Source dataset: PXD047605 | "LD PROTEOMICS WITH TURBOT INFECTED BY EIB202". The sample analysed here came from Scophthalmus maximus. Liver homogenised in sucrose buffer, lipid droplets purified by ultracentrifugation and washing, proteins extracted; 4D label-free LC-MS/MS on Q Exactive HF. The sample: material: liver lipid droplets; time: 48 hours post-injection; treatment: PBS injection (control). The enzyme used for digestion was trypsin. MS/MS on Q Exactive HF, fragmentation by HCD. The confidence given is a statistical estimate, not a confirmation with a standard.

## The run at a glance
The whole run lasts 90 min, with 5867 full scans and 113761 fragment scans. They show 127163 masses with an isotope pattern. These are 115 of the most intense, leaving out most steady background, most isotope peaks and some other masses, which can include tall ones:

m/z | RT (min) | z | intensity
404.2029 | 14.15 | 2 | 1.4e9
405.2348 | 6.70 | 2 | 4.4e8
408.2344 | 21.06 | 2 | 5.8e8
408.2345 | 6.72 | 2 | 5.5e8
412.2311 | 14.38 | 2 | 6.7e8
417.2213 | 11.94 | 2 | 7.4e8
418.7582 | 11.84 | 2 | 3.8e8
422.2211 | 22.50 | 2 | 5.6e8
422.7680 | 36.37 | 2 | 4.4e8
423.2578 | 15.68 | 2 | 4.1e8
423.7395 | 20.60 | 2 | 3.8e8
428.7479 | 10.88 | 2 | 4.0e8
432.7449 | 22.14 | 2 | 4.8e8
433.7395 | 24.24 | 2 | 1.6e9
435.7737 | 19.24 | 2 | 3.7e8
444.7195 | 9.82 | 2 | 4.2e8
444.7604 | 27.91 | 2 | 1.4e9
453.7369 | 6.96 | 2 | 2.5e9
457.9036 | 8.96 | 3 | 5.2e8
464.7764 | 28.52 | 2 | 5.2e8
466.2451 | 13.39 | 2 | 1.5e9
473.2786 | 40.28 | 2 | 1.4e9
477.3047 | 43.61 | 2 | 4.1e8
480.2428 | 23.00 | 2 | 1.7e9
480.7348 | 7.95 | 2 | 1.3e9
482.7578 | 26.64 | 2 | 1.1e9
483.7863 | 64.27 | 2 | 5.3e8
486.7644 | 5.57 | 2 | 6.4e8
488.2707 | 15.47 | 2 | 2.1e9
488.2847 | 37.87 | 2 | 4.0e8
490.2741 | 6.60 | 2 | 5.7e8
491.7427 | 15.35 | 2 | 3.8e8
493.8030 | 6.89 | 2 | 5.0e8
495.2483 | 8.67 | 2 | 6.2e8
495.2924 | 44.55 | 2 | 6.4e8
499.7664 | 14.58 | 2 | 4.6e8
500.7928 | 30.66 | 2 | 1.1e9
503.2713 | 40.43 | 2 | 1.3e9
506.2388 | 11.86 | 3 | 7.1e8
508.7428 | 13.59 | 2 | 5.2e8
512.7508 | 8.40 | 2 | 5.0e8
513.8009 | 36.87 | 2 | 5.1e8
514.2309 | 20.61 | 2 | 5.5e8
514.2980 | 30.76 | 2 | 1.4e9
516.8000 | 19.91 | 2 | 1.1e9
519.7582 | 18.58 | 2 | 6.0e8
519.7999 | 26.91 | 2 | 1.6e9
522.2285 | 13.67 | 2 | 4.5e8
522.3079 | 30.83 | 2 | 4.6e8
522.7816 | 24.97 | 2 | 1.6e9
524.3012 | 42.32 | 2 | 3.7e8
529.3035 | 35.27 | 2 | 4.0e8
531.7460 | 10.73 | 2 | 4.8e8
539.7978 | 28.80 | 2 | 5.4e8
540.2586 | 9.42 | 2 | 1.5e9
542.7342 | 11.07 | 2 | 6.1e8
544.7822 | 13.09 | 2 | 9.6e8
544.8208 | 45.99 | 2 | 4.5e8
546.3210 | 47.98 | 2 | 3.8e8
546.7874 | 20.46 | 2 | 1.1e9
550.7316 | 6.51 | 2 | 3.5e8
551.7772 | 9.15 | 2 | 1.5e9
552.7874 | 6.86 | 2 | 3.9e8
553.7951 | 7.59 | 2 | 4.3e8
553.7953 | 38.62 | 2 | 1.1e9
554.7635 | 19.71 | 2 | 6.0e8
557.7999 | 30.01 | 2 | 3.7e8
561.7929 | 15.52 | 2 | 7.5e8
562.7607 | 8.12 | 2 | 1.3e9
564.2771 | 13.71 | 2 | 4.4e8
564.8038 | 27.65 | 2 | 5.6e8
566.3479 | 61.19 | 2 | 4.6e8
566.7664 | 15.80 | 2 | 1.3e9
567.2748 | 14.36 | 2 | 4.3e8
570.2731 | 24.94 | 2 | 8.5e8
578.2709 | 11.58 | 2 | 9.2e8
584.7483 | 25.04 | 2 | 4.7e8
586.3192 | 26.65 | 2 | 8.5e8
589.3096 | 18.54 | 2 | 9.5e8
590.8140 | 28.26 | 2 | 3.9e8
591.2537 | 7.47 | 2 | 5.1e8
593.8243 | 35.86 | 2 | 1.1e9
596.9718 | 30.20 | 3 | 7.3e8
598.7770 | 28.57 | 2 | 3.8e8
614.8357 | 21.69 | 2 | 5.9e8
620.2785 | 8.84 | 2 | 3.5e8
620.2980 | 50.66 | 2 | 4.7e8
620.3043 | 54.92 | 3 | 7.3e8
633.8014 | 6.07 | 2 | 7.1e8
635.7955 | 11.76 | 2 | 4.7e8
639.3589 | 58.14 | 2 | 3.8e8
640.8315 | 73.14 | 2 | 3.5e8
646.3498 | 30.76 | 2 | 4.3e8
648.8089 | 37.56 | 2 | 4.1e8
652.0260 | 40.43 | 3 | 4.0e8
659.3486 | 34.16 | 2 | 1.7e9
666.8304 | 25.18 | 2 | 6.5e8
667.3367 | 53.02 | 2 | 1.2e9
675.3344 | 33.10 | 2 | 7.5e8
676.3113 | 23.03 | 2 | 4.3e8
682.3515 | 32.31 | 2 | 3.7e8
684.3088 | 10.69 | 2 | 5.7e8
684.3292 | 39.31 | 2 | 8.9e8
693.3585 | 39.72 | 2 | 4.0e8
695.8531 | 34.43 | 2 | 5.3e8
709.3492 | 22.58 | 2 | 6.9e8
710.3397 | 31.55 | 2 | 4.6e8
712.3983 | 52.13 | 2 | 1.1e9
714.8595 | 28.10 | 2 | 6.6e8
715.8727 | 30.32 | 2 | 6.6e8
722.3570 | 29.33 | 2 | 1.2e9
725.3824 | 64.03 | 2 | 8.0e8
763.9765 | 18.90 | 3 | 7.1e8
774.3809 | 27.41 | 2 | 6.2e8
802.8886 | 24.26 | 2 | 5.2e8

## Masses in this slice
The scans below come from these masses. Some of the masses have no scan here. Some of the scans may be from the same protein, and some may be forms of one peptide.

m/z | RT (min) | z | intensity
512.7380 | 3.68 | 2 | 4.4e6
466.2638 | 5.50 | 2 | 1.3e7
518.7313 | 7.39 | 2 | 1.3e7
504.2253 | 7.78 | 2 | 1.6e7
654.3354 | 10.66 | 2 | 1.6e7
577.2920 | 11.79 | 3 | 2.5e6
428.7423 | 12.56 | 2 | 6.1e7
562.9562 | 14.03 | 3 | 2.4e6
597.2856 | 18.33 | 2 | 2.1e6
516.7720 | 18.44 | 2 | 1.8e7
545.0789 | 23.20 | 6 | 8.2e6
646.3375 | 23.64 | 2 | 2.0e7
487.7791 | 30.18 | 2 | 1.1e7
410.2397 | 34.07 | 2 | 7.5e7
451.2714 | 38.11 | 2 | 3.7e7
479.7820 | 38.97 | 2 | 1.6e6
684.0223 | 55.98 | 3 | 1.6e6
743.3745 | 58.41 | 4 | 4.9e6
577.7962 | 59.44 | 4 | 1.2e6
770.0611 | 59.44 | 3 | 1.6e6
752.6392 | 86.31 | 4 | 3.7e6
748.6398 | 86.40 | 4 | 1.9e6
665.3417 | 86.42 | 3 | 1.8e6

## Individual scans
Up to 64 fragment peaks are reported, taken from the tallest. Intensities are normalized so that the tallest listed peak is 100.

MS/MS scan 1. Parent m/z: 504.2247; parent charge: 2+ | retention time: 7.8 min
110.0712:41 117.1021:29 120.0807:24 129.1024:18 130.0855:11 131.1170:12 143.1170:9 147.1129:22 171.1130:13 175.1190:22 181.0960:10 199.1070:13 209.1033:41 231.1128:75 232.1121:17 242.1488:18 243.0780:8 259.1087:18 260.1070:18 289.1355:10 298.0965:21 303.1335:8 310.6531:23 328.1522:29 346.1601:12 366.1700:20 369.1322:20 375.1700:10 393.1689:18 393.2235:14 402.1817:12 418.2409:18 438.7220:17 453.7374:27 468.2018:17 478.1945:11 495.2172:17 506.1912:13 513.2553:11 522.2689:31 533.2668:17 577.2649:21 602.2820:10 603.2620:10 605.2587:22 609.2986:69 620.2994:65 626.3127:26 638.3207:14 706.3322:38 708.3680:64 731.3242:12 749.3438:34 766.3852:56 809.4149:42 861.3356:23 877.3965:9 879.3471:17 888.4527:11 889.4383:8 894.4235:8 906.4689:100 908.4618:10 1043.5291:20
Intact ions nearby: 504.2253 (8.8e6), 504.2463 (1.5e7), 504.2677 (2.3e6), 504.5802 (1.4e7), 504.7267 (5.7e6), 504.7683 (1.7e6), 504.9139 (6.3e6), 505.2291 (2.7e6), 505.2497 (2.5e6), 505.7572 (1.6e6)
Likeliest peptide: (pyro)-QFESDRDK - 0.99
Explained peaks: 120.0807 = Imm-F | 129.1024 = y_1-H2O | 130.0855 = y_1-NH3 | 147.1129 = y_1 | 231.1128 = a_2 | 259.1087 = b_2 | 310.6531 = y_5^2+ | 366.1700 = y_6-H2O^2+ | 418.2409 = y_3 | 495.2172 = precursor-H2O^2+ | 533.2668 = y_4 | 620.2994 = y_5 | 731.3242 = y_6-H2O | 749.3438 = y_6 | 861.3356 = b_7
Likely also present: VC(cam)HAHPTVSEAFR (3+), giving 175.1190 = y_1 | 260.1070 = b_2 | 393.2235 = y_3 | 468.2018 = b_4 | 522.2689 = y_4 | 605.2587 = b_5 | 609.2986 = y_5 | 708.3680 = y_6 | 809.4149 = y_7 | 906.4689 = y_8 | 1043.5291 = y_9

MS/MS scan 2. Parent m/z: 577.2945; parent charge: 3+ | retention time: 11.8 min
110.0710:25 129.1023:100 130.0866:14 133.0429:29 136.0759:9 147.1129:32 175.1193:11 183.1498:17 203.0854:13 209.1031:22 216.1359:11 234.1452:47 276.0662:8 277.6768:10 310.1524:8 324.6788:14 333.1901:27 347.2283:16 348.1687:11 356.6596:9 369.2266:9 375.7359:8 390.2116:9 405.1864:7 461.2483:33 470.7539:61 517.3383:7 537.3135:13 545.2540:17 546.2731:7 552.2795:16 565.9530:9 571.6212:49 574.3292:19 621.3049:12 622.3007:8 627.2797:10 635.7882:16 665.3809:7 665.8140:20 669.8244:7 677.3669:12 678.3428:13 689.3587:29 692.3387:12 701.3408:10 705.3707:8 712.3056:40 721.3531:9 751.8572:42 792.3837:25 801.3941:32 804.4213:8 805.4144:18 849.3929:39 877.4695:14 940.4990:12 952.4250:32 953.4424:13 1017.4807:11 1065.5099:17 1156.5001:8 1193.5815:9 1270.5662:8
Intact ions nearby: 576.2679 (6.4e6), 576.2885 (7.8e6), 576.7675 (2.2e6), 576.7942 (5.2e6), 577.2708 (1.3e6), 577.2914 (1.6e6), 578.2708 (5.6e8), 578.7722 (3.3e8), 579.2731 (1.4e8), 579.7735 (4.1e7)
Likeliest peptide: KVTAHQLC(cam)DC(cam)GIISK - 0.99
Explained peaks: 110.0710 = Imm-H | 129.1023 = y_1-H2O | 130.0866 = y_1-NH3 | 133.0429 = Imm-C(cam) | 147.1129 = y_1 | 209.1031 = internal AH | 216.1359 = y_2-H2O | 234.1452 = y_2 | 276.0662 = internal C(cam)D | 310.1524 = internal TAH | 324.6788 = b_6-NH3^2+ | 333.1901 = b_6^2+ | 347.2283 = y_3 | 517.3383 = y_5 | 537.3135 = b_5 | 571.6212 = precursor-NH3^3+ | 627.2797 = b_11-NH3^2+ | 635.7882 = b_11^2+ | 665.3809 = b_6 | 665.8140 = y_11^2+ | 677.3669 = y_6 | 692.3387 = b_12^2+ | 701.3408 = y_12^2+ | 751.8572 = y_13^2+ | 792.3837 = y_7 | 801.3941 = y_14^2+ | 952.4250 = y_8 | 1065.5099 = y_9 | 1193.5815 = y_10 | 1270.5662 = b_11
Likely also present: VHSEVC(cam)PAC(cam)DIASQR (3+), giving 175.1193 = y_1 | 390.2116 = y_3 | 461.2483 = y_4 | 552.2795 = b_5 | 574.3292 = y_5 | 689.3587 = y_6 | 712.3056 = b_6 | 849.3929 = y_7 | 1017.4807 = y_9

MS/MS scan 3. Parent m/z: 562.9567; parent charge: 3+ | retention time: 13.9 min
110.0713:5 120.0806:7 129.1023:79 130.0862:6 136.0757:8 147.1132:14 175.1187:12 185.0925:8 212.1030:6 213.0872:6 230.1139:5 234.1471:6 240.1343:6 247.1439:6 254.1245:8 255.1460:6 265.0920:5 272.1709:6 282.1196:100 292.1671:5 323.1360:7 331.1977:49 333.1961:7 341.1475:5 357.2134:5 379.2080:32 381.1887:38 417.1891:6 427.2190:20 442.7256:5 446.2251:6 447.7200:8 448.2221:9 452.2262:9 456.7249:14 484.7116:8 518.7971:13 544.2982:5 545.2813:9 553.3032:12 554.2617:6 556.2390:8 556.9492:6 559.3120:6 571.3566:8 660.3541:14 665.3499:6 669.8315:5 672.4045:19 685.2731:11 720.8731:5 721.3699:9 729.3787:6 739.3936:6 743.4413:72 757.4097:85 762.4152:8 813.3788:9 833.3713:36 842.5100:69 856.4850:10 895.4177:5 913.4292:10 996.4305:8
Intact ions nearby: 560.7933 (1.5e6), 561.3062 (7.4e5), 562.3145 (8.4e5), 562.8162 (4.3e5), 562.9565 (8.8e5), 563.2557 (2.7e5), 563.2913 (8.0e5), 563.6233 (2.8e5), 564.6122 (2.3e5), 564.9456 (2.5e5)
Likeliest peptide: QTQTDEKVPTIDPSK - 0.99
Explained peaks: 129.1023 = y_1-H2O | 130.0862 = y_1-NH3 | 147.1132 = y_1 | 212.1030 = b_2-H2O | 213.0872 = b_2-NH3 | 230.1139 = b_2 | 234.1471 = y_2 | 331.1977 = y_3 | 341.1475 = b_3-NH3 | 357.2134 = internal EKV | 379.2080 = y_7^2+ | 427.2190 = internal PTID | 446.2251 = y_4 | 456.7249 = b_8-H2O^2+ | 556.2390 = b_5-H2O | 556.9492 = precursor-H2O^3+ | 559.3120 = y_5 | 660.3541 = y_6 | 665.3499 = y_12^2+ | 669.8315 = b_12-H2O^2+ | 685.2731 = b_6-H2O | 729.3787 = y_13^2+ | 739.3936 = y_7-H2O | 757.4097 = y_7 | 813.3788 = b_7-H2O | 856.4850 = y_8 | 913.4292 = b_8-NH3

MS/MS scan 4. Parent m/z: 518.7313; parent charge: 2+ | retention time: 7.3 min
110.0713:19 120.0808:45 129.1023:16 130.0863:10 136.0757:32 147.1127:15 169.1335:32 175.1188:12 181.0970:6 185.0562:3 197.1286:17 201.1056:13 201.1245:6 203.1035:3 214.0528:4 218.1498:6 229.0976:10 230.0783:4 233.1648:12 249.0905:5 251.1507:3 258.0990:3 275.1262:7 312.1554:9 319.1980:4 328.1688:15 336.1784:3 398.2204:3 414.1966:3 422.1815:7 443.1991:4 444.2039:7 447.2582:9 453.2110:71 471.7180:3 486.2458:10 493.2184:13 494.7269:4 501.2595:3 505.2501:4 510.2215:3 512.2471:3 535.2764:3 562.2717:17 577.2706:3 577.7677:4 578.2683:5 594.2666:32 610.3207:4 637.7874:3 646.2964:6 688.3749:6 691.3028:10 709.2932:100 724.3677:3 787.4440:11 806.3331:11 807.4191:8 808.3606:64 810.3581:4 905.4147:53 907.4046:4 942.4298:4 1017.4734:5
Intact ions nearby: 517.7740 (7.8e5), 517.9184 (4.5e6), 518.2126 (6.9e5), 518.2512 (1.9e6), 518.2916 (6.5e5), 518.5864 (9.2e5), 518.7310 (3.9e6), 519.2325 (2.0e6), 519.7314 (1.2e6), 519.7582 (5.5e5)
Likeliest peptide: MPVDTAC(cam)SR - 0.99
Explained peaks: 169.1335 = internal PV-CO | 175.1188 = y_1 | 197.1286 = internal PV | 201.1056 = a_2 | 229.0976 = b_2 | 312.1554 = internal PVD | 328.1688 = b_3 | 422.1815 = y_3 | 443.1991 = b_4 | 444.2039 = y_8-H2O^2+ | 453.2110 = y_8^2+ | 493.2184 = y_4 | 510.2215 = precursor-NH3^2+ | 594.2666 = y_5 | 709.2932 = y_6 | 808.3606 = y_7 | 905.4147 = y_8
Likely also present: FLHHYENYGATAK (3+), giving 147.1127 = y_1 | 218.1498 = y_2 | 319.1980 = y_3 | 398.2204 = b_3 | 447.2582 = y_5 | 535.2764 = b_4 | 610.3207 = y_6

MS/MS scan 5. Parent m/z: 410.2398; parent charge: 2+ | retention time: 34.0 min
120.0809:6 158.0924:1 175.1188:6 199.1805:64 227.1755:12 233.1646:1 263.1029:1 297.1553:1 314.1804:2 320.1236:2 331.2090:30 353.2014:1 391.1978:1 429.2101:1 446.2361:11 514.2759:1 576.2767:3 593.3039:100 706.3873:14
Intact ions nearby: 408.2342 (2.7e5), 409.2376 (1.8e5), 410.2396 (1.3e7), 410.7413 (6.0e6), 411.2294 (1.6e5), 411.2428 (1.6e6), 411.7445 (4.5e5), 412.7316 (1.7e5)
Likeliest peptide: LIFDGVR - 0.65 or LLFDGVR - 0.30
Explained peaks (best match): 120.0809 = Imm-F | 158.0924 = y_1-NH3 | 175.1188 = y_1 | 199.1805 = a_2 | 227.1755 = b_2 | 263.1029 = internal FD | 297.1553 = y_5^2+ | 314.1804 = y_3-NH3 | 320.1236 = internal FDG | 331.2090 = y_3 | 429.2101 = y_4-NH3 | 446.2361 = y_4 | 576.2767 = y_5-NH3 | 593.3039 = y_5 | 706.3873 = y_6

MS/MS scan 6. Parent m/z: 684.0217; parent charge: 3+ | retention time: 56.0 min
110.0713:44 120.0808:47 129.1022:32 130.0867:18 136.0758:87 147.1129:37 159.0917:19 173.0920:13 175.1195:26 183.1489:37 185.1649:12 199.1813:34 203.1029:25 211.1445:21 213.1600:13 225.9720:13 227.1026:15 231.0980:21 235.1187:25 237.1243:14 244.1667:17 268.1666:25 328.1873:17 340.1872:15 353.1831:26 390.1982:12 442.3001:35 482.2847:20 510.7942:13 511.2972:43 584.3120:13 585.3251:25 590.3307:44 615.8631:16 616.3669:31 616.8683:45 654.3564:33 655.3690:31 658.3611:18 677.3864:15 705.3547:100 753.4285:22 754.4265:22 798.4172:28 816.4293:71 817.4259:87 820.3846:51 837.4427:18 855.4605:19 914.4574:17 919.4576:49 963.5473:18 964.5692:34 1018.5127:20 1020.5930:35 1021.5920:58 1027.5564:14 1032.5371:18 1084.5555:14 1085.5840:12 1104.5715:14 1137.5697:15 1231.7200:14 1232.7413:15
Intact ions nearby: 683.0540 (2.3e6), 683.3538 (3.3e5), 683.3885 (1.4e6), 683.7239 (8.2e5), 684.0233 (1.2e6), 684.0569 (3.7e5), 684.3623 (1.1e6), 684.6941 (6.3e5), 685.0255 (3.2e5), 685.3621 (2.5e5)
Likeliest peptide: LLEAQAATGYIVDPAFNEK - 0.90
Explained peaks: 120.0808 = Imm-F | 129.1022 = y_1-H2O | 130.0867 = y_1-NH3 | 136.0758 = Imm-Y | 147.1129 = y_1 | 199.1813 = a_2 | 328.1873 = internal IVD | 353.1831 = y_6^2+ | 390.1982 = y_3 | 705.3547 = y_6 | 820.3846 = y_7 | 837.4427 = b_9-H2O | 855.4605 = b_9 | 919.4576 = y_8 | 1018.5127 = b_10 | 1032.5371 = y_9

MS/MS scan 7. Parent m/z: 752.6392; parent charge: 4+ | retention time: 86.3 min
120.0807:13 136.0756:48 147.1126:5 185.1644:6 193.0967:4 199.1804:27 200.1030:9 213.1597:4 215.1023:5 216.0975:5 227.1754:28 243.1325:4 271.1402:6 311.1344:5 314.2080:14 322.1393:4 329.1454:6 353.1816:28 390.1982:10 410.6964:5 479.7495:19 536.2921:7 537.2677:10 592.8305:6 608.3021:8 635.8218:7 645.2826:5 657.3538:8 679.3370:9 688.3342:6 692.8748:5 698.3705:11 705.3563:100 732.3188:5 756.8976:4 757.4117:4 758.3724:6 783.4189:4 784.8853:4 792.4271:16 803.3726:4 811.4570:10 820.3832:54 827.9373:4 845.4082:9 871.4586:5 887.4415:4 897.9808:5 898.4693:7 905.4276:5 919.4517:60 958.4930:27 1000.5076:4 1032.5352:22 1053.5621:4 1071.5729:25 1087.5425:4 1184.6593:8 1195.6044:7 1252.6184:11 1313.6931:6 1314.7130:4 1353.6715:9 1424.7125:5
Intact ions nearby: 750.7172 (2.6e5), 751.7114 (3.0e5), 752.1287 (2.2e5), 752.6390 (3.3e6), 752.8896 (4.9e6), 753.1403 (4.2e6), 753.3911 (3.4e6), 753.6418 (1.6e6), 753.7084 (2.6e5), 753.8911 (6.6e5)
Against scan 6, this peptide measures about 957.48 Da heavier. The peaks in common include scan 6's y_1, y_3, y_6, y_6^2+, y_7, y_8 and y_9.
Likeliest peptide: LLSPESALM(ox)LLEAQAATGYIVDPAFNEK - 0.99
Explained peaks: 120.0807 = Imm-F | 136.0756 = Imm-Y | 147.1126 = y_1 | 185.1644 = internal IV-CO | 199.1804 = a_2 | 200.1030 = internal AQ | 213.1597 = internal IV | 215.1023 = internal VD | 227.1754 = b_2 | 243.1325 = internal LE | 271.1402 = internal AQA | 311.1344 = internal EAQ-H2O | 314.2080 = b_3 | 322.1393 = internal TGY | 329.1454 = internal EAQ | 353.1816 = y_6^2+ | 390.1982 = y_3 | 410.6964 = y_7^2+ | 537.2677 = y_4 | 608.3021 = y_5 | 688.3342 = y_6-NH3 | 698.3705 = b_7 | 705.3563 = y_6 | 811.4570 = b_8 | 820.3832 = y_7 | 919.4517 = y_8 | 958.4930 = b_9 | 1032.5352 = y_9 | 1053.5621 = b_10-H2O | 1071.5729 = b_10 | 1184.6593 = b_11 | 1195.6044 = y_10 | 1252.6184 = y_11 | 1313.6931 = b_12 | 1353.6715 = y_12 | 1424.7125 = y_13

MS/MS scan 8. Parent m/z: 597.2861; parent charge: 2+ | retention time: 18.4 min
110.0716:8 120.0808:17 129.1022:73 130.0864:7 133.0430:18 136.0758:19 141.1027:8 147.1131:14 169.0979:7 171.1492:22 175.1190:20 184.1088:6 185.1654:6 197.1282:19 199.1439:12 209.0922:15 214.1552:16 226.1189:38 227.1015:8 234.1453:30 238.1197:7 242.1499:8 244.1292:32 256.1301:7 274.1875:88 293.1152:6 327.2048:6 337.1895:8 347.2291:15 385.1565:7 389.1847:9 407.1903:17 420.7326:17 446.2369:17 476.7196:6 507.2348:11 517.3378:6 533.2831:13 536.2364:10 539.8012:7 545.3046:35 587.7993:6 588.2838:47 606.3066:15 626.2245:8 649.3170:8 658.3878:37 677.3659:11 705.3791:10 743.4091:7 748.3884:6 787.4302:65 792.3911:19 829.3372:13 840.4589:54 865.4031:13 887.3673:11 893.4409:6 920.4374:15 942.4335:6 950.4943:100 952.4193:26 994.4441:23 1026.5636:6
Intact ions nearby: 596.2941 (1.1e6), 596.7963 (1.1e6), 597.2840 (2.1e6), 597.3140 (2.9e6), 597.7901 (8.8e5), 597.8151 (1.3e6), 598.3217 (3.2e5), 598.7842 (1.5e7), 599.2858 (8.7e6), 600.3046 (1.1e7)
Compared with scan 2, this peptide measures about 536.30 Da lighter. Recurring here: scan 2's y_1, y_2, y_3, y_5, y_6, y_7 and y_8.
Likeliest peptide: QLC(cam)DC(cam)GIISK - 0.99
Explained peaks: 129.1022 = y_1-H2O | 130.0864 = y_1-NH3 | 133.0430 = Imm-C(cam) | 147.1131 = y_1 | 214.1552 = a_2 | 234.1453 = y_2 | 242.1499 = b_2 | 347.2291 = y_3 | 385.1565 = b_3-NH3 | 476.7196 = y_8^2+ | 517.3378 = y_5 | 588.2838 = precursor-H2O^2+ | 677.3659 = y_6 | 792.3911 = y_7 | 829.3372 = b_7-H2O | 952.4193 = y_8

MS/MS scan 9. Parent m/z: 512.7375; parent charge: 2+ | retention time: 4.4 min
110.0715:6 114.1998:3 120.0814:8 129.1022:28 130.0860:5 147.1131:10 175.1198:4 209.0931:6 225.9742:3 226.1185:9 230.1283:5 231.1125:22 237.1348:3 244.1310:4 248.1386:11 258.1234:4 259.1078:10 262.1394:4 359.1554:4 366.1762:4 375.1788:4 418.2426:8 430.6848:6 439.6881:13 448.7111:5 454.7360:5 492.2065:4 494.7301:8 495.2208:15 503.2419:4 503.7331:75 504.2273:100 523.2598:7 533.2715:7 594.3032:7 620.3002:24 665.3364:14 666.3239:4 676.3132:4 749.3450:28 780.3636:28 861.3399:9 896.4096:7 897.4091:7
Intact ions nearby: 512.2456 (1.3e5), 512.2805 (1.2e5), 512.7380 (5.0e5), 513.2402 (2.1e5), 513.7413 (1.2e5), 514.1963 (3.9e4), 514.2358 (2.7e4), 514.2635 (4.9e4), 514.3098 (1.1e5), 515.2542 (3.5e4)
Relative to scan 1, the neutral mass is about 17.03 Da heavier. Shared peaks include that scan's y_1, y_3, y_4, y_5 and y_6.
Likeliest peptide: QFESDRDK - 0.99
Explained peaks: 120.0814 = Imm-F | 129.1022 = y_1-H2O | 130.0860 = y_1-NH3 | 147.1131 = y_1 | 244.1310 = y_2-H2O | 248.1386 = a_2 | 258.1234 = b_2-H2O | 259.1078 = b_2-NH3 | 262.1394 = y_2 | 366.1762 = y_6-H2O^2+ | 375.1788 = y_6^2+ | 418.2426 = y_3 | 430.6848 = b_7-H2O^2+ | 439.6881 = b_7^2+ | 448.7111 = y_7^2+ | 492.2065 = b_4 | 503.7331 = precursor-H2O^2+ | 504.2273 = precursor-NH3^2+ | 533.2715 = y_4 | 620.3002 = y_5 | 749.3450 = y_6 | 861.3399 = b_7-NH3 | 896.4096 = y_7 | 897.4091 = y_7 isotope

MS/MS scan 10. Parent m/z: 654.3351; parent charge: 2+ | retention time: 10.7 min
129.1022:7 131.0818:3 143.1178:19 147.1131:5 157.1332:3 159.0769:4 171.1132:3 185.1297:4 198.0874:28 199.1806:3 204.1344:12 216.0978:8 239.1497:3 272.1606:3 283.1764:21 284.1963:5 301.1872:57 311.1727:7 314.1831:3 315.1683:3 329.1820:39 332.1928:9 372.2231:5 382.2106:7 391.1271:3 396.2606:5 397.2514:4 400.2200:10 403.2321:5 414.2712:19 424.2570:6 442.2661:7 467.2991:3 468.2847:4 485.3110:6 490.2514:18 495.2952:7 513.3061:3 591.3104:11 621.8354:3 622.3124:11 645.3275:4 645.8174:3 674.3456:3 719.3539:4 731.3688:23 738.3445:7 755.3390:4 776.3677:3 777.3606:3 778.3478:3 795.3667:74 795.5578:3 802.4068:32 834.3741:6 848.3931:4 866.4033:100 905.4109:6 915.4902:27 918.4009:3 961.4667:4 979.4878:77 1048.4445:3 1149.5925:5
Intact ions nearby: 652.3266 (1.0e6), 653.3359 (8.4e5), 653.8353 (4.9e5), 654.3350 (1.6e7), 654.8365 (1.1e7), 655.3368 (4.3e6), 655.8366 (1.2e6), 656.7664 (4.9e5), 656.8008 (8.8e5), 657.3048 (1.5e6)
Likeliest peptide: GTGIIAGM(ox)TSAQGK - 0.99
Explained peaks: 129.1022 = y_1-H2O | 131.0818 = a_2 | 143.1178 = internal GI-CO | 147.1131 = y_1 | 157.1332 = internal IA-CO | 159.0769 = b_2 | 171.1132 = internal GI | 185.1297 = internal IA | 198.0874 = b_3-H2O | 204.1344 = y_2 | 216.0978 = b_3 | 272.1606 = internal TGI | 284.1963 = internal GII | 301.1872 = a_4 | 311.1727 = b_4-H2O | 314.1831 = y_3-H2O | 315.1683 = y_3-NH3 | 329.1820 = b_4 | 332.1928 = y_3 | 403.2321 = y_4 | 414.2712 = a_5 | 424.2570 = b_5-H2O | 442.2661 = b_5 | 485.3110 = a_6 | 490.2514 = y_10^2+ | 495.2952 = b_6-H2O | 513.3061 = b_6 | 591.3104 = y_6 | 645.3275 = precursor-H2O^2+ | 645.8174 = precursor-NH3^2+ | 674.3456 = y_7-CH4SO | 731.3688 = y_8-CH4SO | 738.3445 = y_7 | 777.3606 = y_8-H2O | 778.3478 = y_8-NH3 | 795.3667 = y_8 | 802.4068 = y_9-CH4SO | 848.3931 = y_9-H2O | 866.4033 = y_9 | 915.4902 = y_10-CH4SO | 979.4878 = y_10 | 1149.5925 = y_12

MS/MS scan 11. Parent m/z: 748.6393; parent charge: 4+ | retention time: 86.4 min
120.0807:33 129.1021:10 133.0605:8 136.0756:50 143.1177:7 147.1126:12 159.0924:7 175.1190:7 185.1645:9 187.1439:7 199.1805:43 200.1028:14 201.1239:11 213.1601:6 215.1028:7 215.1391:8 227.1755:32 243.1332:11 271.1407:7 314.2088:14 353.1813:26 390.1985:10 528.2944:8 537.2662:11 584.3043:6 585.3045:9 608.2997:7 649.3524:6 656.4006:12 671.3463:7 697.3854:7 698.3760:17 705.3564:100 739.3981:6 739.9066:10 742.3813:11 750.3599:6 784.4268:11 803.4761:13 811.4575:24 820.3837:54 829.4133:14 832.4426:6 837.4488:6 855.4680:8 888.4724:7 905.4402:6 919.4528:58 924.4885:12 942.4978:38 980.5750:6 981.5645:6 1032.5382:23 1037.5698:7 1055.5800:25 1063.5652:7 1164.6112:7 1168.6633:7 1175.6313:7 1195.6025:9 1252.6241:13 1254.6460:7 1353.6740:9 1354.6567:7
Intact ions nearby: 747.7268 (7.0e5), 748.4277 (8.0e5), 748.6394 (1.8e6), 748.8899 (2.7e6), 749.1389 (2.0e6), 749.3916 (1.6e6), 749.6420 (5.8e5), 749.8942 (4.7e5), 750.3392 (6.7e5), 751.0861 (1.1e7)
Compared with scan 7, the neutral mass is about 16.00 Da lighter. Shared peaks include that scan's y_6, y_6^2+, y_7, y_8, y_9, y_10, y_11 and y_12. Moved by the same mass: that scan's b_9 to 942.4978, b_10 to 1055.5800, b_11 to 1168.6633.
Likeliest peptide: LLSPESALMLLEAQAATGYIVDPAFNEK - 0.99
Explained peaks: 120.0807 = Imm-F | 129.1021 = y_1-H2O | 136.0756 = Imm-Y | 147.1126 = y_1 | 185.1645 = internal IV-CO | 199.1805 = a_2 | 200.1028 = internal AQ | 201.1239 = internal LS | 213.1601 = internal IV | 215.1028 = internal VD | 215.1391 = internal LE-CO | 227.1755 = b_2 | 243.1332 = internal LE | 271.1407 = internal AQA | 314.2088 = b_3 | 353.1813 = y_6^2+ | 390.1985 = y_3 | 537.2662 = y_4 | 608.2997 = y_5 | 698.3760 = b_7 | 705.3564 = y_6 | 811.4575 = b_8 | 820.3837 = y_7 | 919.4528 = y_8 | 924.4885 = b_9-H2O | 942.4978 = b_9 | 1032.5382 = y_9 | 1037.5698 = b_10-H2O | 1055.5800 = b_10 | 1168.6633 = b_11 | 1195.6025 = y_10 | 1252.6241 = y_11 | 1353.6740 = y_12

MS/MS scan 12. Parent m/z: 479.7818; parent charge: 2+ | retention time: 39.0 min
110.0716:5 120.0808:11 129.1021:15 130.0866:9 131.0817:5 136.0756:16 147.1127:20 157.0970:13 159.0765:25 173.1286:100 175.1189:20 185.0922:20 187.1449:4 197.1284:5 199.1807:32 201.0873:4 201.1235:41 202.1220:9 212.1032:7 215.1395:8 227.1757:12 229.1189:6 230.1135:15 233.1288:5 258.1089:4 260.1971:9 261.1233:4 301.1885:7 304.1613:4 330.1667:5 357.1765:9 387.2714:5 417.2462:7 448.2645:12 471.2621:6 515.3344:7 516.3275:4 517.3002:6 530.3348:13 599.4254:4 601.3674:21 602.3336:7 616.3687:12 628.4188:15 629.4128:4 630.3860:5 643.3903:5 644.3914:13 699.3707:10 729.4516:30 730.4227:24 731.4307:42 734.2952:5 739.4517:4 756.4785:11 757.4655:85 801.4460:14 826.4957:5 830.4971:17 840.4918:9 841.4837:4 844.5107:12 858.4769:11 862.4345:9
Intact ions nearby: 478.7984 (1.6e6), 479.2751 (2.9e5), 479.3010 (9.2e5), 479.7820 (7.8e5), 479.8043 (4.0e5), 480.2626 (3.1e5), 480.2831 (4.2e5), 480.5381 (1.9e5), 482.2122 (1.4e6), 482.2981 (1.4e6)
Likeliest peptide: (cam)-ATLDQLLK - 0.80
Explained peaks: 129.1021 = y_1-H2O | 130.0866 = y_1-NH3 | 147.1127 = y_1 | 212.1032 = b_2-H2O | 230.1135 = b_2 | 260.1971 = y_2 | 616.3687 = y_5 | 699.3707 = b_6 | 729.4516 = y_6 | 830.4971 = y_7

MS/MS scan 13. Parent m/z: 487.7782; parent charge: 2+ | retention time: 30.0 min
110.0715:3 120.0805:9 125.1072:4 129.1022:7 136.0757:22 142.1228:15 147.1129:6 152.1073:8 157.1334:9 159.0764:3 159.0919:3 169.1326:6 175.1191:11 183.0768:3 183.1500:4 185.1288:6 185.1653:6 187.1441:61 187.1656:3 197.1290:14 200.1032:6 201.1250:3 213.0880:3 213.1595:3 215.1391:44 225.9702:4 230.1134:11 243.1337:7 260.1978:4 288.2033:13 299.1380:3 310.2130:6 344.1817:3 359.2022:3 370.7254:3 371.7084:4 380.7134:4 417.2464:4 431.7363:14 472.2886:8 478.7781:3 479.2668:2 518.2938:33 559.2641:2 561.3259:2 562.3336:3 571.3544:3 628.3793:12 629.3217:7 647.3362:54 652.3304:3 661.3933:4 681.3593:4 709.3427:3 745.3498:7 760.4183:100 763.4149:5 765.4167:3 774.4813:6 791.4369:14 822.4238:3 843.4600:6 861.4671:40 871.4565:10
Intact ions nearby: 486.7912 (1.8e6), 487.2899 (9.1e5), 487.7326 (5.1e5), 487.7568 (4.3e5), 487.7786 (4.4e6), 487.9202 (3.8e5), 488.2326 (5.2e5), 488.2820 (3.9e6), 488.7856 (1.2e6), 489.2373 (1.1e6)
Likeliest peptide: LTLETELR - 0.99
Explained peaks: 175.1191 = y_1 | 187.1441 = a_2 | 197.1290 = b_2-H2O | 215.1391 = b_2 | 243.1337 = internal LE | 288.2033 = y_2 | 310.2130 = b_3-H2O | 344.1817 = internal TLE | 371.7084 = y_6-H2O^2+ | 380.7134 = y_6^2+ | 417.2464 = y_3 | 478.7781 = precursor-H2O^2+ | 479.2668 = precursor-NH3^2+ | 518.2938 = y_4 | 629.3217 = y_5-H2O | 647.3362 = y_5 | 760.4183 = y_6 | 843.4600 = y_7-H2O | 861.4671 = y_7

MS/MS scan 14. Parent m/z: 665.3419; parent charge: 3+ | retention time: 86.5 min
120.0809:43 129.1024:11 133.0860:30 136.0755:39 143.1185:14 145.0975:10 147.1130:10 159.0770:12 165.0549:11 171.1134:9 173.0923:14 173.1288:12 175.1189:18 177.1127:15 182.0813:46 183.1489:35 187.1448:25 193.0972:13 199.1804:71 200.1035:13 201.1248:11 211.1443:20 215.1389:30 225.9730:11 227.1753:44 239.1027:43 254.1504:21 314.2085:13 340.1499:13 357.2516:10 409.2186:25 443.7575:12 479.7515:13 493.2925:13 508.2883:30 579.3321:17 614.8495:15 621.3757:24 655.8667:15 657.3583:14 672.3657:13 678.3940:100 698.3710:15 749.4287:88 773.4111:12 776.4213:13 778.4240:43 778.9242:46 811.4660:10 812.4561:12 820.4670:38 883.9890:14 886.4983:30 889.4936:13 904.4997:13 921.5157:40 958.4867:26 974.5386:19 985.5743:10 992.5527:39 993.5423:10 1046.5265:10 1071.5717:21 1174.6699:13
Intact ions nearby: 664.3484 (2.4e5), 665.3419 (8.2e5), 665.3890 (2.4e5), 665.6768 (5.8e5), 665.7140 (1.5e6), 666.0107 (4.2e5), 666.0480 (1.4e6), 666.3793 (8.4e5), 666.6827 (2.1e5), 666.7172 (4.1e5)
Relative to scan 7, this peptide measures about 1013.52 Da lighter. Recurring here: that scan's b_2, b_3, b_7, b_9 and b_10. Shifted by that mass: scan 7's y_10 to 182.0813 (y_1 here), y_12 to 340.1499 (y_3 here).
Likeliest peptide: LLSPESALM(ox)LLEAQAATGY - 0.99
Explained peaks: 136.0755 = Imm-Y | 182.0813 = y_1 | 199.1804 = a_2 | 227.1753 = b_2 | 239.1027 = y_2 | 314.2085 = b_3 | 340.1499 = y_3 | 698.3710 = b_7 | 958.4867 = b_9 | 1071.5717 = b_10

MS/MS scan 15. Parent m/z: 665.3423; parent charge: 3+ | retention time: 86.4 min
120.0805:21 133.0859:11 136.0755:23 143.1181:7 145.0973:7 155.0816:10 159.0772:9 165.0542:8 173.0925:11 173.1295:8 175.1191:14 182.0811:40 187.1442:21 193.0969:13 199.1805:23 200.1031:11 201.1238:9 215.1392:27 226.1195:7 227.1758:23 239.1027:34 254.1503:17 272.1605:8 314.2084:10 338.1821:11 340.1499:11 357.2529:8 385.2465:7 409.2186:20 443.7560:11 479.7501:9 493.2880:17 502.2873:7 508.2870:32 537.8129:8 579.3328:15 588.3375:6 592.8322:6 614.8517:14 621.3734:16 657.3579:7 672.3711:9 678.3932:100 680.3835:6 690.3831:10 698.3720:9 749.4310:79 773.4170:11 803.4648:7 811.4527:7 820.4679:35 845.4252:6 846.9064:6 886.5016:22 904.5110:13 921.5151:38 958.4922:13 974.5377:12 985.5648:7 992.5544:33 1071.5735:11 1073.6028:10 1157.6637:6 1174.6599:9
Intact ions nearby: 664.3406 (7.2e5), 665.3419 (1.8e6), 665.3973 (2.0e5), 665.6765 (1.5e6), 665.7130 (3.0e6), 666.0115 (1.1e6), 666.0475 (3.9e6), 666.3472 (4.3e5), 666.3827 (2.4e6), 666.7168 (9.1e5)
Same precursor as scan 14 and at about the same time. Shared peaks include scan 14's b_2, b_3, b_7, b_9, b_10, y_1, y_2 and y_3.
Likeliest peptide: LLSPESALM(ox)LLEAQAATGY - 0.99
Explained peaks: 136.0755 = Imm-Y | 182.0811 = y_1 | 199.1805 = a_2 | 227.1758 = b_2 | 239.1027 = y_2 | 314.2084 = b_3 | 340.1499 = y_3 | 698.3720 = b_7 | 811.4527 = b_8 | 958.4922 = b_9 | 1071.5735 = b_10

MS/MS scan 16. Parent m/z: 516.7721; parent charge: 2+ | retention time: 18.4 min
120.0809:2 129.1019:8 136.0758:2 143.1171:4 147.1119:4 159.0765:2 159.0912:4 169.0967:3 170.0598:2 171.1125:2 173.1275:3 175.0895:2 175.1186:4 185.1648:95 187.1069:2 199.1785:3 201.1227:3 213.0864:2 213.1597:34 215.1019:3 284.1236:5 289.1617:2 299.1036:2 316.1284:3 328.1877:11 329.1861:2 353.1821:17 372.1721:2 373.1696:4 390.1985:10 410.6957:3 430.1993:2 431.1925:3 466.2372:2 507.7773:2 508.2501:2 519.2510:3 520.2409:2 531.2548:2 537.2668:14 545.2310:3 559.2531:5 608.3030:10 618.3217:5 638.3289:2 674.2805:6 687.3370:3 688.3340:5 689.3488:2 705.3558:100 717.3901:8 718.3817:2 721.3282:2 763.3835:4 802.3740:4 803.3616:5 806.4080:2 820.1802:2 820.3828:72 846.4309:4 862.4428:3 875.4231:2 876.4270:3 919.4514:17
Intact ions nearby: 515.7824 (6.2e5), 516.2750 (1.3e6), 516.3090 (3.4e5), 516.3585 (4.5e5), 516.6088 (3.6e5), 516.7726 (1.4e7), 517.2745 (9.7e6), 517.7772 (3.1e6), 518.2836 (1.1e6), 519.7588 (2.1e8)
Compared with scan 6, this peptide measures about 1017.51 Da lighter. Shared peaks include scan 6's y_1, y_3, y_6, y_6^2+, y_7 and y_8.
Likeliest peptide: IVDPAFNEK - 0.99
Explained peaks: 120.0809 = Imm-F | 129.1019 = y_1-H2O | 147.1119 = y_1 | 169.0967 = internal PA | 185.1648 = a_2 | 187.1069 = internal VD-CO | 213.0864 = internal DP | 213.1597 = b_2 | 215.1019 = internal VD | 284.1236 = internal DPA | 328.1877 = b_3 | 353.1821 = y_6^2+ | 373.1696 = y_3-NH3 | 390.1985 = y_3 | 410.6957 = y_7^2+ | 431.1925 = internal DPAF | 519.2510 = y_4-H2O | 520.2409 = y_4-NH3 | 537.2668 = y_4 | 559.2531 = internal PAFNE | 608.3030 = y_5 | 688.3340 = y_6-NH3 | 705.3558 = y_6 | 802.3740 = y_7-H2O | 803.3616 = y_7-NH3 | 820.3828 = y_7 | 919.4514 = y_8

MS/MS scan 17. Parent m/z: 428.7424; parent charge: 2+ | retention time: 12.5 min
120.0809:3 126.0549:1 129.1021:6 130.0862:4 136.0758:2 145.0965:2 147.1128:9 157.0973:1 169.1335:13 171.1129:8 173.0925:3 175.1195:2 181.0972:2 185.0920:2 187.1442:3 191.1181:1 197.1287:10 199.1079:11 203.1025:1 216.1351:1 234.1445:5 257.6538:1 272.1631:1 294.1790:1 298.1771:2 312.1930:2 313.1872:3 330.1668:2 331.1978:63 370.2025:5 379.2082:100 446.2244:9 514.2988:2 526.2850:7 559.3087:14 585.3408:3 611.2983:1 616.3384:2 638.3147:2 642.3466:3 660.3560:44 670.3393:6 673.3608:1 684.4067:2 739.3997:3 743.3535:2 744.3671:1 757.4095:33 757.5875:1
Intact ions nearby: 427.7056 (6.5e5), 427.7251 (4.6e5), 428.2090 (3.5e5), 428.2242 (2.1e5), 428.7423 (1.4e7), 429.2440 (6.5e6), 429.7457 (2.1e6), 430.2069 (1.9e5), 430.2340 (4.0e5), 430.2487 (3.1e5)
Relative to scan 3, the neutral mass is about 830.38 Da lighter. Recurring here: scan 3's y_1, y_2, y_3, y_4, y_5, y_6, y_7 and y_7^2+.
Likeliest peptide: VPTIDPSK - 0.99
Explained peaks: 129.1021 = y_1-H2O | 130.0862 = y_1-NH3 | 147.1128 = y_1 | 157.0973 = internal PS-CO | 169.1335 = a_2 | 171.1129 = internal PT-CO | 181.0972 = internal PT-H2O | 185.0920 = internal PS | 197.1287 = b_2 | 199.1079 = internal PT | 216.1351 = y_2-H2O | 234.1445 = y_2 | 294.1790 = internal PTI-H2O | 298.1771 = b_3 | 312.1930 = internal PTI | 313.1872 = y_3-H2O | 330.1668 = internal TID | 331.1978 = y_3 | 370.2025 = y_7-H2O^2+ | 379.2082 = y_7^2+ | 446.2244 = y_4 | 526.2850 = b_5 | 559.3087 = y_5 | 642.3466 = y_6-H2O | 660.3560 = y_6 | 739.3997 = y_7-H2O | 757.4095 = y_7

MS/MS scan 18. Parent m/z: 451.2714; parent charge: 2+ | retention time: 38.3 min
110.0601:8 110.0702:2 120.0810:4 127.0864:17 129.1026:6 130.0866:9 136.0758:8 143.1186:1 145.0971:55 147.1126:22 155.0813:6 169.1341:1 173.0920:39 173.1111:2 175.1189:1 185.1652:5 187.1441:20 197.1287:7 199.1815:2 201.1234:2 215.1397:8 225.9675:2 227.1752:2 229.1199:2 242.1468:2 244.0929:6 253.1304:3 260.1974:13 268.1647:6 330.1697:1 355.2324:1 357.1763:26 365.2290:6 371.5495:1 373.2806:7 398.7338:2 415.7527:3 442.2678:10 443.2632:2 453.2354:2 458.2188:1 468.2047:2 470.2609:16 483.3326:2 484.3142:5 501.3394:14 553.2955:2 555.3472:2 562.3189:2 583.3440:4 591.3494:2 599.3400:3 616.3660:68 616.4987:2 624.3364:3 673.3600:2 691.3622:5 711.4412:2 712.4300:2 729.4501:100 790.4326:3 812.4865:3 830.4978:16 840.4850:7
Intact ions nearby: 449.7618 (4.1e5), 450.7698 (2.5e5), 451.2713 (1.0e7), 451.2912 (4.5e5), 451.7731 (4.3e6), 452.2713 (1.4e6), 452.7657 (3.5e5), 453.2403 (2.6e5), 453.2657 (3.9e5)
Likeliest peptide: ATLDQLLK - 0.99
Explained peaks: 129.1026 = y_1-H2O | 130.0866 = y_1-NH3 | 145.0971 = a_2 | 147.1126 = y_1 | 155.0813 = b_2-H2O | 173.0920 = b_2 | 187.1441 = internal TL-CO | 197.1287 = internal TL-H2O | 199.1815 = internal LL-CO | 201.1234 = internal LD-CO | 215.1397 = internal TL | 227.1752 = internal LL | 229.1199 = internal LD | 244.0929 = internal DQ | 260.1974 = y_2 | 268.1647 = b_3-H2O | 355.2324 = internal QLL | 357.1763 = internal LDQ | 365.2290 = y_6^2+ | 373.2806 = y_3 | 415.7527 = y_7^2+ | 442.2678 = precursor-H2O^2+ | 470.2609 = internal LDQL | 483.3326 = y_4-H2O | 484.3142 = y_4-NH3 | 501.3394 = y_4 | 599.3400 = y_5-NH3 | 616.3660 = y_5 | 624.3364 = b_6-H2O | 711.4412 = y_6-H2O | 712.4300 = y_6-NH3 | 729.4501 = y_6 | 812.4865 = y_7-H2O | 830.4978 = y_7

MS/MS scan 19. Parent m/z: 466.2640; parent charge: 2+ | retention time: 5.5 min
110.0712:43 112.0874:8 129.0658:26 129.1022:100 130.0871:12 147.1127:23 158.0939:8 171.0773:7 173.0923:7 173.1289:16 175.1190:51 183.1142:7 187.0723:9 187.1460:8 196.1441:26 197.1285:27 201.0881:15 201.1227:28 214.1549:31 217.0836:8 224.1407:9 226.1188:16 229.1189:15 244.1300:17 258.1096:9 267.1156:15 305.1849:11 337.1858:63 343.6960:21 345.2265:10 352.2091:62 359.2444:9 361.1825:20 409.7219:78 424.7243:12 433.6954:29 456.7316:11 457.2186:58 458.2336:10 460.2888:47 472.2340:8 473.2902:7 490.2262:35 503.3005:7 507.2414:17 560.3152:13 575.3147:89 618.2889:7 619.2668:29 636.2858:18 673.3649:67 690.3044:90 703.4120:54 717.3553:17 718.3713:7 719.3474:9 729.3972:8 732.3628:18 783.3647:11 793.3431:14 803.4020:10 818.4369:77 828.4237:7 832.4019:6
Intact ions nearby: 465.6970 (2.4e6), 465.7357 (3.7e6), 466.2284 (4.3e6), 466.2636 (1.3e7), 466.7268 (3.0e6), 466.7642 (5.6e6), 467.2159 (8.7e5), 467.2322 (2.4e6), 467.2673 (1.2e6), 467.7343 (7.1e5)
Likeliest peptide: IDKDTAIR - 0.65 or IDKDTALR - 0.30
Explained peaks (best match): 112.0874 = Imm-R-NH3 | 158.0939 = y_1-NH3 | 175.1190 = y_1 | 201.1227 = a_2 | 229.1189 = b_2 | 343.6960 = y_6-NH3^2+ | 352.2091 = y_6^2+ | 359.2444 = y_3 | 409.7219 = y_7^2+ | 460.2888 = y_4 | 575.3147 = y_5 | 703.4120 = y_6 | 818.4369 = y_7

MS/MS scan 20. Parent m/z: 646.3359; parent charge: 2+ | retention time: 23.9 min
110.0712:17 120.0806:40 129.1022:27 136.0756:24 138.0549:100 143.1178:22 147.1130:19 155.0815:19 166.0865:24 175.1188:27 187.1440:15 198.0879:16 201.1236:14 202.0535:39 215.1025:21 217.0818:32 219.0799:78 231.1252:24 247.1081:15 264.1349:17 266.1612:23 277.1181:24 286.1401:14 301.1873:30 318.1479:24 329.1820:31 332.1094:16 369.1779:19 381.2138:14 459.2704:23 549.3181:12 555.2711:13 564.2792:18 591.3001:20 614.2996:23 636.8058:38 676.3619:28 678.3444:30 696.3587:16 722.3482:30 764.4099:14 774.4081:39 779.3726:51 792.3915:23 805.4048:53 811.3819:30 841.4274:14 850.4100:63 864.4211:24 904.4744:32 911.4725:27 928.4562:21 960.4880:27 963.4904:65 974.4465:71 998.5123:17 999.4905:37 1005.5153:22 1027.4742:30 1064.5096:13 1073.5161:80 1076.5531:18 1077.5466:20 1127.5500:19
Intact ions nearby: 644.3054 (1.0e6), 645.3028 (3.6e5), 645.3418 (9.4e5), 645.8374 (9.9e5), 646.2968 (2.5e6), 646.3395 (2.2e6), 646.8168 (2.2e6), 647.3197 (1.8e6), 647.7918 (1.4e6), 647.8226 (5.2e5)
Relative to scan 10, this peptide measures about 16.00 Da lighter. Recurring here: scan 10's b_4 and y_1. Moved by the same mass: that scan's y_7 to 722.3482, y_8 to 779.3726, y_9 to 850.4100, y_10 to 963.4904.
Likeliest peptide: GTGIIAGMTSAQGK - 0.99
Explained peaks: 129.1022 = y_1-H2O | 147.1130 = y_1 | 198.0879 = b_3-H2O | 301.1873 = a_4 | 329.1820 = b_4 | 722.3482 = y_7 | 779.3726 = y_8 | 850.4100 = y_9 | 960.4880 = b_11 | 963.4904 = y_10 | 1127.5500 = b_13-H2O
Likely also present: VDATVESEIATR (2+), giving 175.1188 = y_1 | 215.1025 = b_2 | 286.1401 = b_3 | 676.3619 = y_6 | 805.4048 = y_7 | 904.4744 = y_8 | 1005.5153 = y_9 | 1076.5531 = y_10

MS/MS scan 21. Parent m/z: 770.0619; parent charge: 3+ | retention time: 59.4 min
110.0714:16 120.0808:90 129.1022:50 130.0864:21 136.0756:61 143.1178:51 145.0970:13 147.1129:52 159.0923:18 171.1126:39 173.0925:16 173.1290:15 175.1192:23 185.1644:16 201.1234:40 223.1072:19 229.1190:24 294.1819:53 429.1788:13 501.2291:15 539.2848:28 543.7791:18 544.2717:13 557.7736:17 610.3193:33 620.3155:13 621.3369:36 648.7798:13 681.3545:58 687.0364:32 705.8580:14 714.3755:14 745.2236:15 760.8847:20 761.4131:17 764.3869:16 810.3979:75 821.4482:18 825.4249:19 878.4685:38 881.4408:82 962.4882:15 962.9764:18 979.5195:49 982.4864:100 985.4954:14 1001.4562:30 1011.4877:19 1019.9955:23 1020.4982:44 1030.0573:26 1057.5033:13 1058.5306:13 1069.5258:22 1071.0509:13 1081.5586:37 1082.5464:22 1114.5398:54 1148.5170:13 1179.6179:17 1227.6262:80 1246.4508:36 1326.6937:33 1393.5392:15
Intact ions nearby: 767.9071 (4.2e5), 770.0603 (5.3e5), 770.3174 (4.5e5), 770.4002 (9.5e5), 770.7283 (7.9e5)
Likeliest peptide: GIVDTEDRDILVTAEAASTGFK - 0.99
Explained peaks: 120.0808 = Imm-F | 129.1022 = y_1-H2O | 130.0864 = y_1-NH3 | 143.1178 = a_2 | 145.0970 = internal TA-CO | 147.1129 = y_1 | 171.1126 = b_2 | 173.0925 = internal TA | 173.1290 = internal VT-CO | 201.1234 = internal VT | 229.1190 = internal DI | 294.1819 = y_2 | 501.2291 = b_9^2+ | 539.2848 = y_5 | 557.7736 = b_10^2+ | 610.3193 = y_6 | 681.3545 = y_7 | 705.8580 = b_13-NH3^2+ | 714.3755 = b_13^2+ | 764.3869 = precursor-NH3^3+ | 810.3979 = y_8 | 881.4408 = y_9 | 962.4882 = y_18^2+ | 982.4864 = y_10 | 1001.4562 = b_9 | 1011.4877 = y_19-NH3^2+ | 1019.9955 = y_19^2+ | 1020.4982 = y_19^2+ isotope | 1069.5258 = y_20^2+ | 1081.5586 = y_11 | 1114.5398 = b_10 | 1227.6262 = b_11 | 1326.6937 = b_12

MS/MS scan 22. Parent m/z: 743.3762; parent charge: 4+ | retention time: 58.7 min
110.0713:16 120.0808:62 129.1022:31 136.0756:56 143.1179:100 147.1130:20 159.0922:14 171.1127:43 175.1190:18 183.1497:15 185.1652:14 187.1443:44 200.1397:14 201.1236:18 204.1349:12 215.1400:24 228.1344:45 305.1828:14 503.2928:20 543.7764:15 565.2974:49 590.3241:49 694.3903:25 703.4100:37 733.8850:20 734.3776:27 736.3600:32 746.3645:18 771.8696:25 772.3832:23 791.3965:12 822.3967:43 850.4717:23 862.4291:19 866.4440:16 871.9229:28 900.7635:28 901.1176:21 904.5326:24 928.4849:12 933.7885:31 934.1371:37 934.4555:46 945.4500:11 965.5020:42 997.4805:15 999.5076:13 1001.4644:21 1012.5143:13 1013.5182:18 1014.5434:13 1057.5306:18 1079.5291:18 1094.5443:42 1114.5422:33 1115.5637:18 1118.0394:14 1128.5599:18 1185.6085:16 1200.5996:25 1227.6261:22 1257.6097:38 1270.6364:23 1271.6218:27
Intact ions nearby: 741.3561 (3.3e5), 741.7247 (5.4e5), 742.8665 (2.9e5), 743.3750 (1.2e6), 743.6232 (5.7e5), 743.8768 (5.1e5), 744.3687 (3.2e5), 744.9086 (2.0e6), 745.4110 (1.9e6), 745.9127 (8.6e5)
Likeliest peptide: GIVDTEDRDILVTAEAASTGFKDPYTGK selected as M+1 - 0.99
Explained peaks: 120.0808 = Imm-F | 129.1022 = y_1-H2O | 136.0756 = Imm-Y | 143.1179 = a_2 | 147.1130 = y_1 | 171.1127 = b_2 | 201.1236 = internal VT | 204.1349 = y_2 | 305.1828 = y_3 | 565.2974 = y_5 | 736.3600 = y_14^2+ | 771.8696 = y_15^2+ | 791.3965 = y_7-NH3 | 822.3967 = y_16^2+ | 862.4291 = y_24^3+ | 871.9229 = y_17^2+ | 900.7635 = y_25^3+ | 928.4849 = y_18^2+ | 933.7885 = y_26^3+ | 1001.4644 = b_9 | 1012.5143 = y_9 | 1013.5182 = y_9 isotope | 1114.5422 = b_10 | 1200.5996 = y_11 | 1227.6261 = b_11 | 1271.6218 = y_12

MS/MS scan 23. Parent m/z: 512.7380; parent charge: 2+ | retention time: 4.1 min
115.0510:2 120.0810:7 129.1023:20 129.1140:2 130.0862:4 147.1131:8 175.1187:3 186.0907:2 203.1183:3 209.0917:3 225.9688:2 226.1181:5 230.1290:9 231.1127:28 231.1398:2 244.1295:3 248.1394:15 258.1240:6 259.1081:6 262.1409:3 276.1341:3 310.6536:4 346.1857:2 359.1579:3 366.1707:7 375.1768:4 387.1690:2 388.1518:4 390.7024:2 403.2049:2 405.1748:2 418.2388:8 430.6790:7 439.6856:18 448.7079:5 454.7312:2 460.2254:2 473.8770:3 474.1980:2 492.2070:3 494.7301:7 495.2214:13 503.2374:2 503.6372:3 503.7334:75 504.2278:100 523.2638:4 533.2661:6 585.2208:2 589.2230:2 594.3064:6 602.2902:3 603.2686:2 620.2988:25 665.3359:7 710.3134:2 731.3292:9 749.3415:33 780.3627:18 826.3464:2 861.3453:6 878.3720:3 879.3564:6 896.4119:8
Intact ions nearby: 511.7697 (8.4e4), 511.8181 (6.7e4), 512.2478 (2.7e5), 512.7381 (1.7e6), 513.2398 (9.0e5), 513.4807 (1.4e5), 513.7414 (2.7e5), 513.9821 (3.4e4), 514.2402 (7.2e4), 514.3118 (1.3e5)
The same precursor as scan 9 and at about the same time. Shared peaks include that scan's y_2, y_3, y_4, y_5, y_6, y_6^2+, y_7 and y_7^2+.
Likeliest peptide: QFESDRDK - 0.99
Explained peaks: 120.0810 = Imm-F | 129.1023 = y_1-H2O | 129.1140 = Imm-R | 130.0862 = y_1-NH3 | 147.1131 = y_1 | 244.1295 = y_2-H2O | 248.1394 = a_2 | 258.1240 = b_2-H2O | 259.1081 = b_2-NH3 | 262.1409 = y_2 | 276.1341 = b_2 | 310.6536 = y_5^2+ | 366.1707 = y_6-H2O^2+ | 375.1768 = y_6^2+ | 387.1690 = b_3-H2O | 388.1518 = b_3-NH3 | 405.1748 = b_3 | 418.2388 = y_3 | 430.6790 = b_7-H2O^2+ | 439.6856 = b_7^2+ | 448.7079 = y_7^2+ | 474.1980 = b_4-H2O | 492.2070 = b_4 | 503.7334 = precursor-H2O^2+ | 504.2278 = precursor-NH3^2+ | 533.2661 = y_4 | 589.2230 = b_5-H2O | 602.2902 = y_5-H2O | 603.2686 = y_5-NH3 | 620.2988 = y_5 | 731.3292 = y_6-H2O | 749.3415 = y_6 | 861.3453 = b_7-NH3 | 878.3720 = b_7 | 896.4119 = y_7

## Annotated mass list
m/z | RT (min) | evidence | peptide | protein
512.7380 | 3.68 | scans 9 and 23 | QFESDRDK | Putative desmoplakin (A0A2U9BJ22)
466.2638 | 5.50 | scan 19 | IDKDTAIR (I or L uncertain) | Putative desmoplakin (A0A2U9BJ22)
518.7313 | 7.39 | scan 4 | MPVDTAC(cam)SR | Putative desmoplakin (A0A2U9BJ22)
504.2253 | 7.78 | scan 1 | (pyro)-QFESDRDK | Putative desmoplakin (A0A2U9BJ22)
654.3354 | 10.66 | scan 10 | GTGIIAGM(ox)TSAQGK | Putative desmoplakin (A0A2U9BJ22)
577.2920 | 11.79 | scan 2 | KVTAHQLC(cam)DC(cam)GIISK | Putative desmoplakin (A0A2U9BJ22)
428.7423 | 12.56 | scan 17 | VPTIDPSK | Putative desmoplakin (A0A2U9BJ22)
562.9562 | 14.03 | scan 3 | QTQTDEKVPTIDPSK | Putative desmoplakin (A0A2U9BJ22)
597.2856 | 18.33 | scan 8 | QLC(cam)DC(cam)GIISK | Putative desmoplakin (A0A2U9BJ22)
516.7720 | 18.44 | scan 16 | IVDPAFNEK | Putative desmoplakin (A0A2U9BJ22)
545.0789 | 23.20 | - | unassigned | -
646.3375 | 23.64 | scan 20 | GTGIIAGMTSAQGK | Putative desmoplakin (A0A2U9BJ22)
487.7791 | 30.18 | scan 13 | LTLETELR | Putative desmoplakin (A0A2U9BJ22)
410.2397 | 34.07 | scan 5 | LIFDGVR (I or L uncertain) | Putative desmoplakin (A0A2U9BJ22)
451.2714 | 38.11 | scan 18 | ATLDQLLK | Putative desmoplakin (A0A2U9BJ22)
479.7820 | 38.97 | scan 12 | (cam)-ATLDQLLK (uncertain) | Putative desmoplakin (A0A2U9BJ22), if the peptide is right
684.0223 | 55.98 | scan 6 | LLEAQAATGYIVDPAFNEK | Putative desmoplakin (A0A2U9BJ22)
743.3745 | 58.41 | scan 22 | GIVDTEDRDILVTAEAASTGFKDPYTGK selected as M+1 | Putative desmoplakin (A0A2U9BJ22)
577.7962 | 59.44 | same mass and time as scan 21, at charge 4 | GIVDTEDRDILVTAEAASTGFK | Putative desmoplakin (A0A2U9BJ22)
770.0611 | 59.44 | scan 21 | GIVDTEDRDILVTAEAASTGFK | Putative desmoplakin (A0A2U9BJ22)
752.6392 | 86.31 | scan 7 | LLSPESALM(ox)LLEAQAATGYIVDPAFNEK | Putative desmoplakin (A0A2U9BJ22)
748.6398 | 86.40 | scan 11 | LLSPESALMLLEAQAATGYIVDPAFNEK | Putative desmoplakin (A0A2U9BJ22)
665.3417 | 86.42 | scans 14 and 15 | LLSPESALM(ox)LLEAQAATGY | Putative desmoplakin (A0A2U9BJ22)

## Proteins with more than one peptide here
- Scans 1, 2, 3, 4, 5, 6, 7, 8, 9, 10, 11, 13, 14, 15, 16, 17, 18, 19, 20, 21, 22 and 23: 17 peptides of Putative desmoplakin (SMAX5B_006357, A0A2U9BJ22). These scans cover residues 1644-1651, 1683-1690, 1754-1775, 1777-1799, 1817-1830, 1841-1905 and 1918-1925 of its 2662 residues. Scan 12 may belong here too.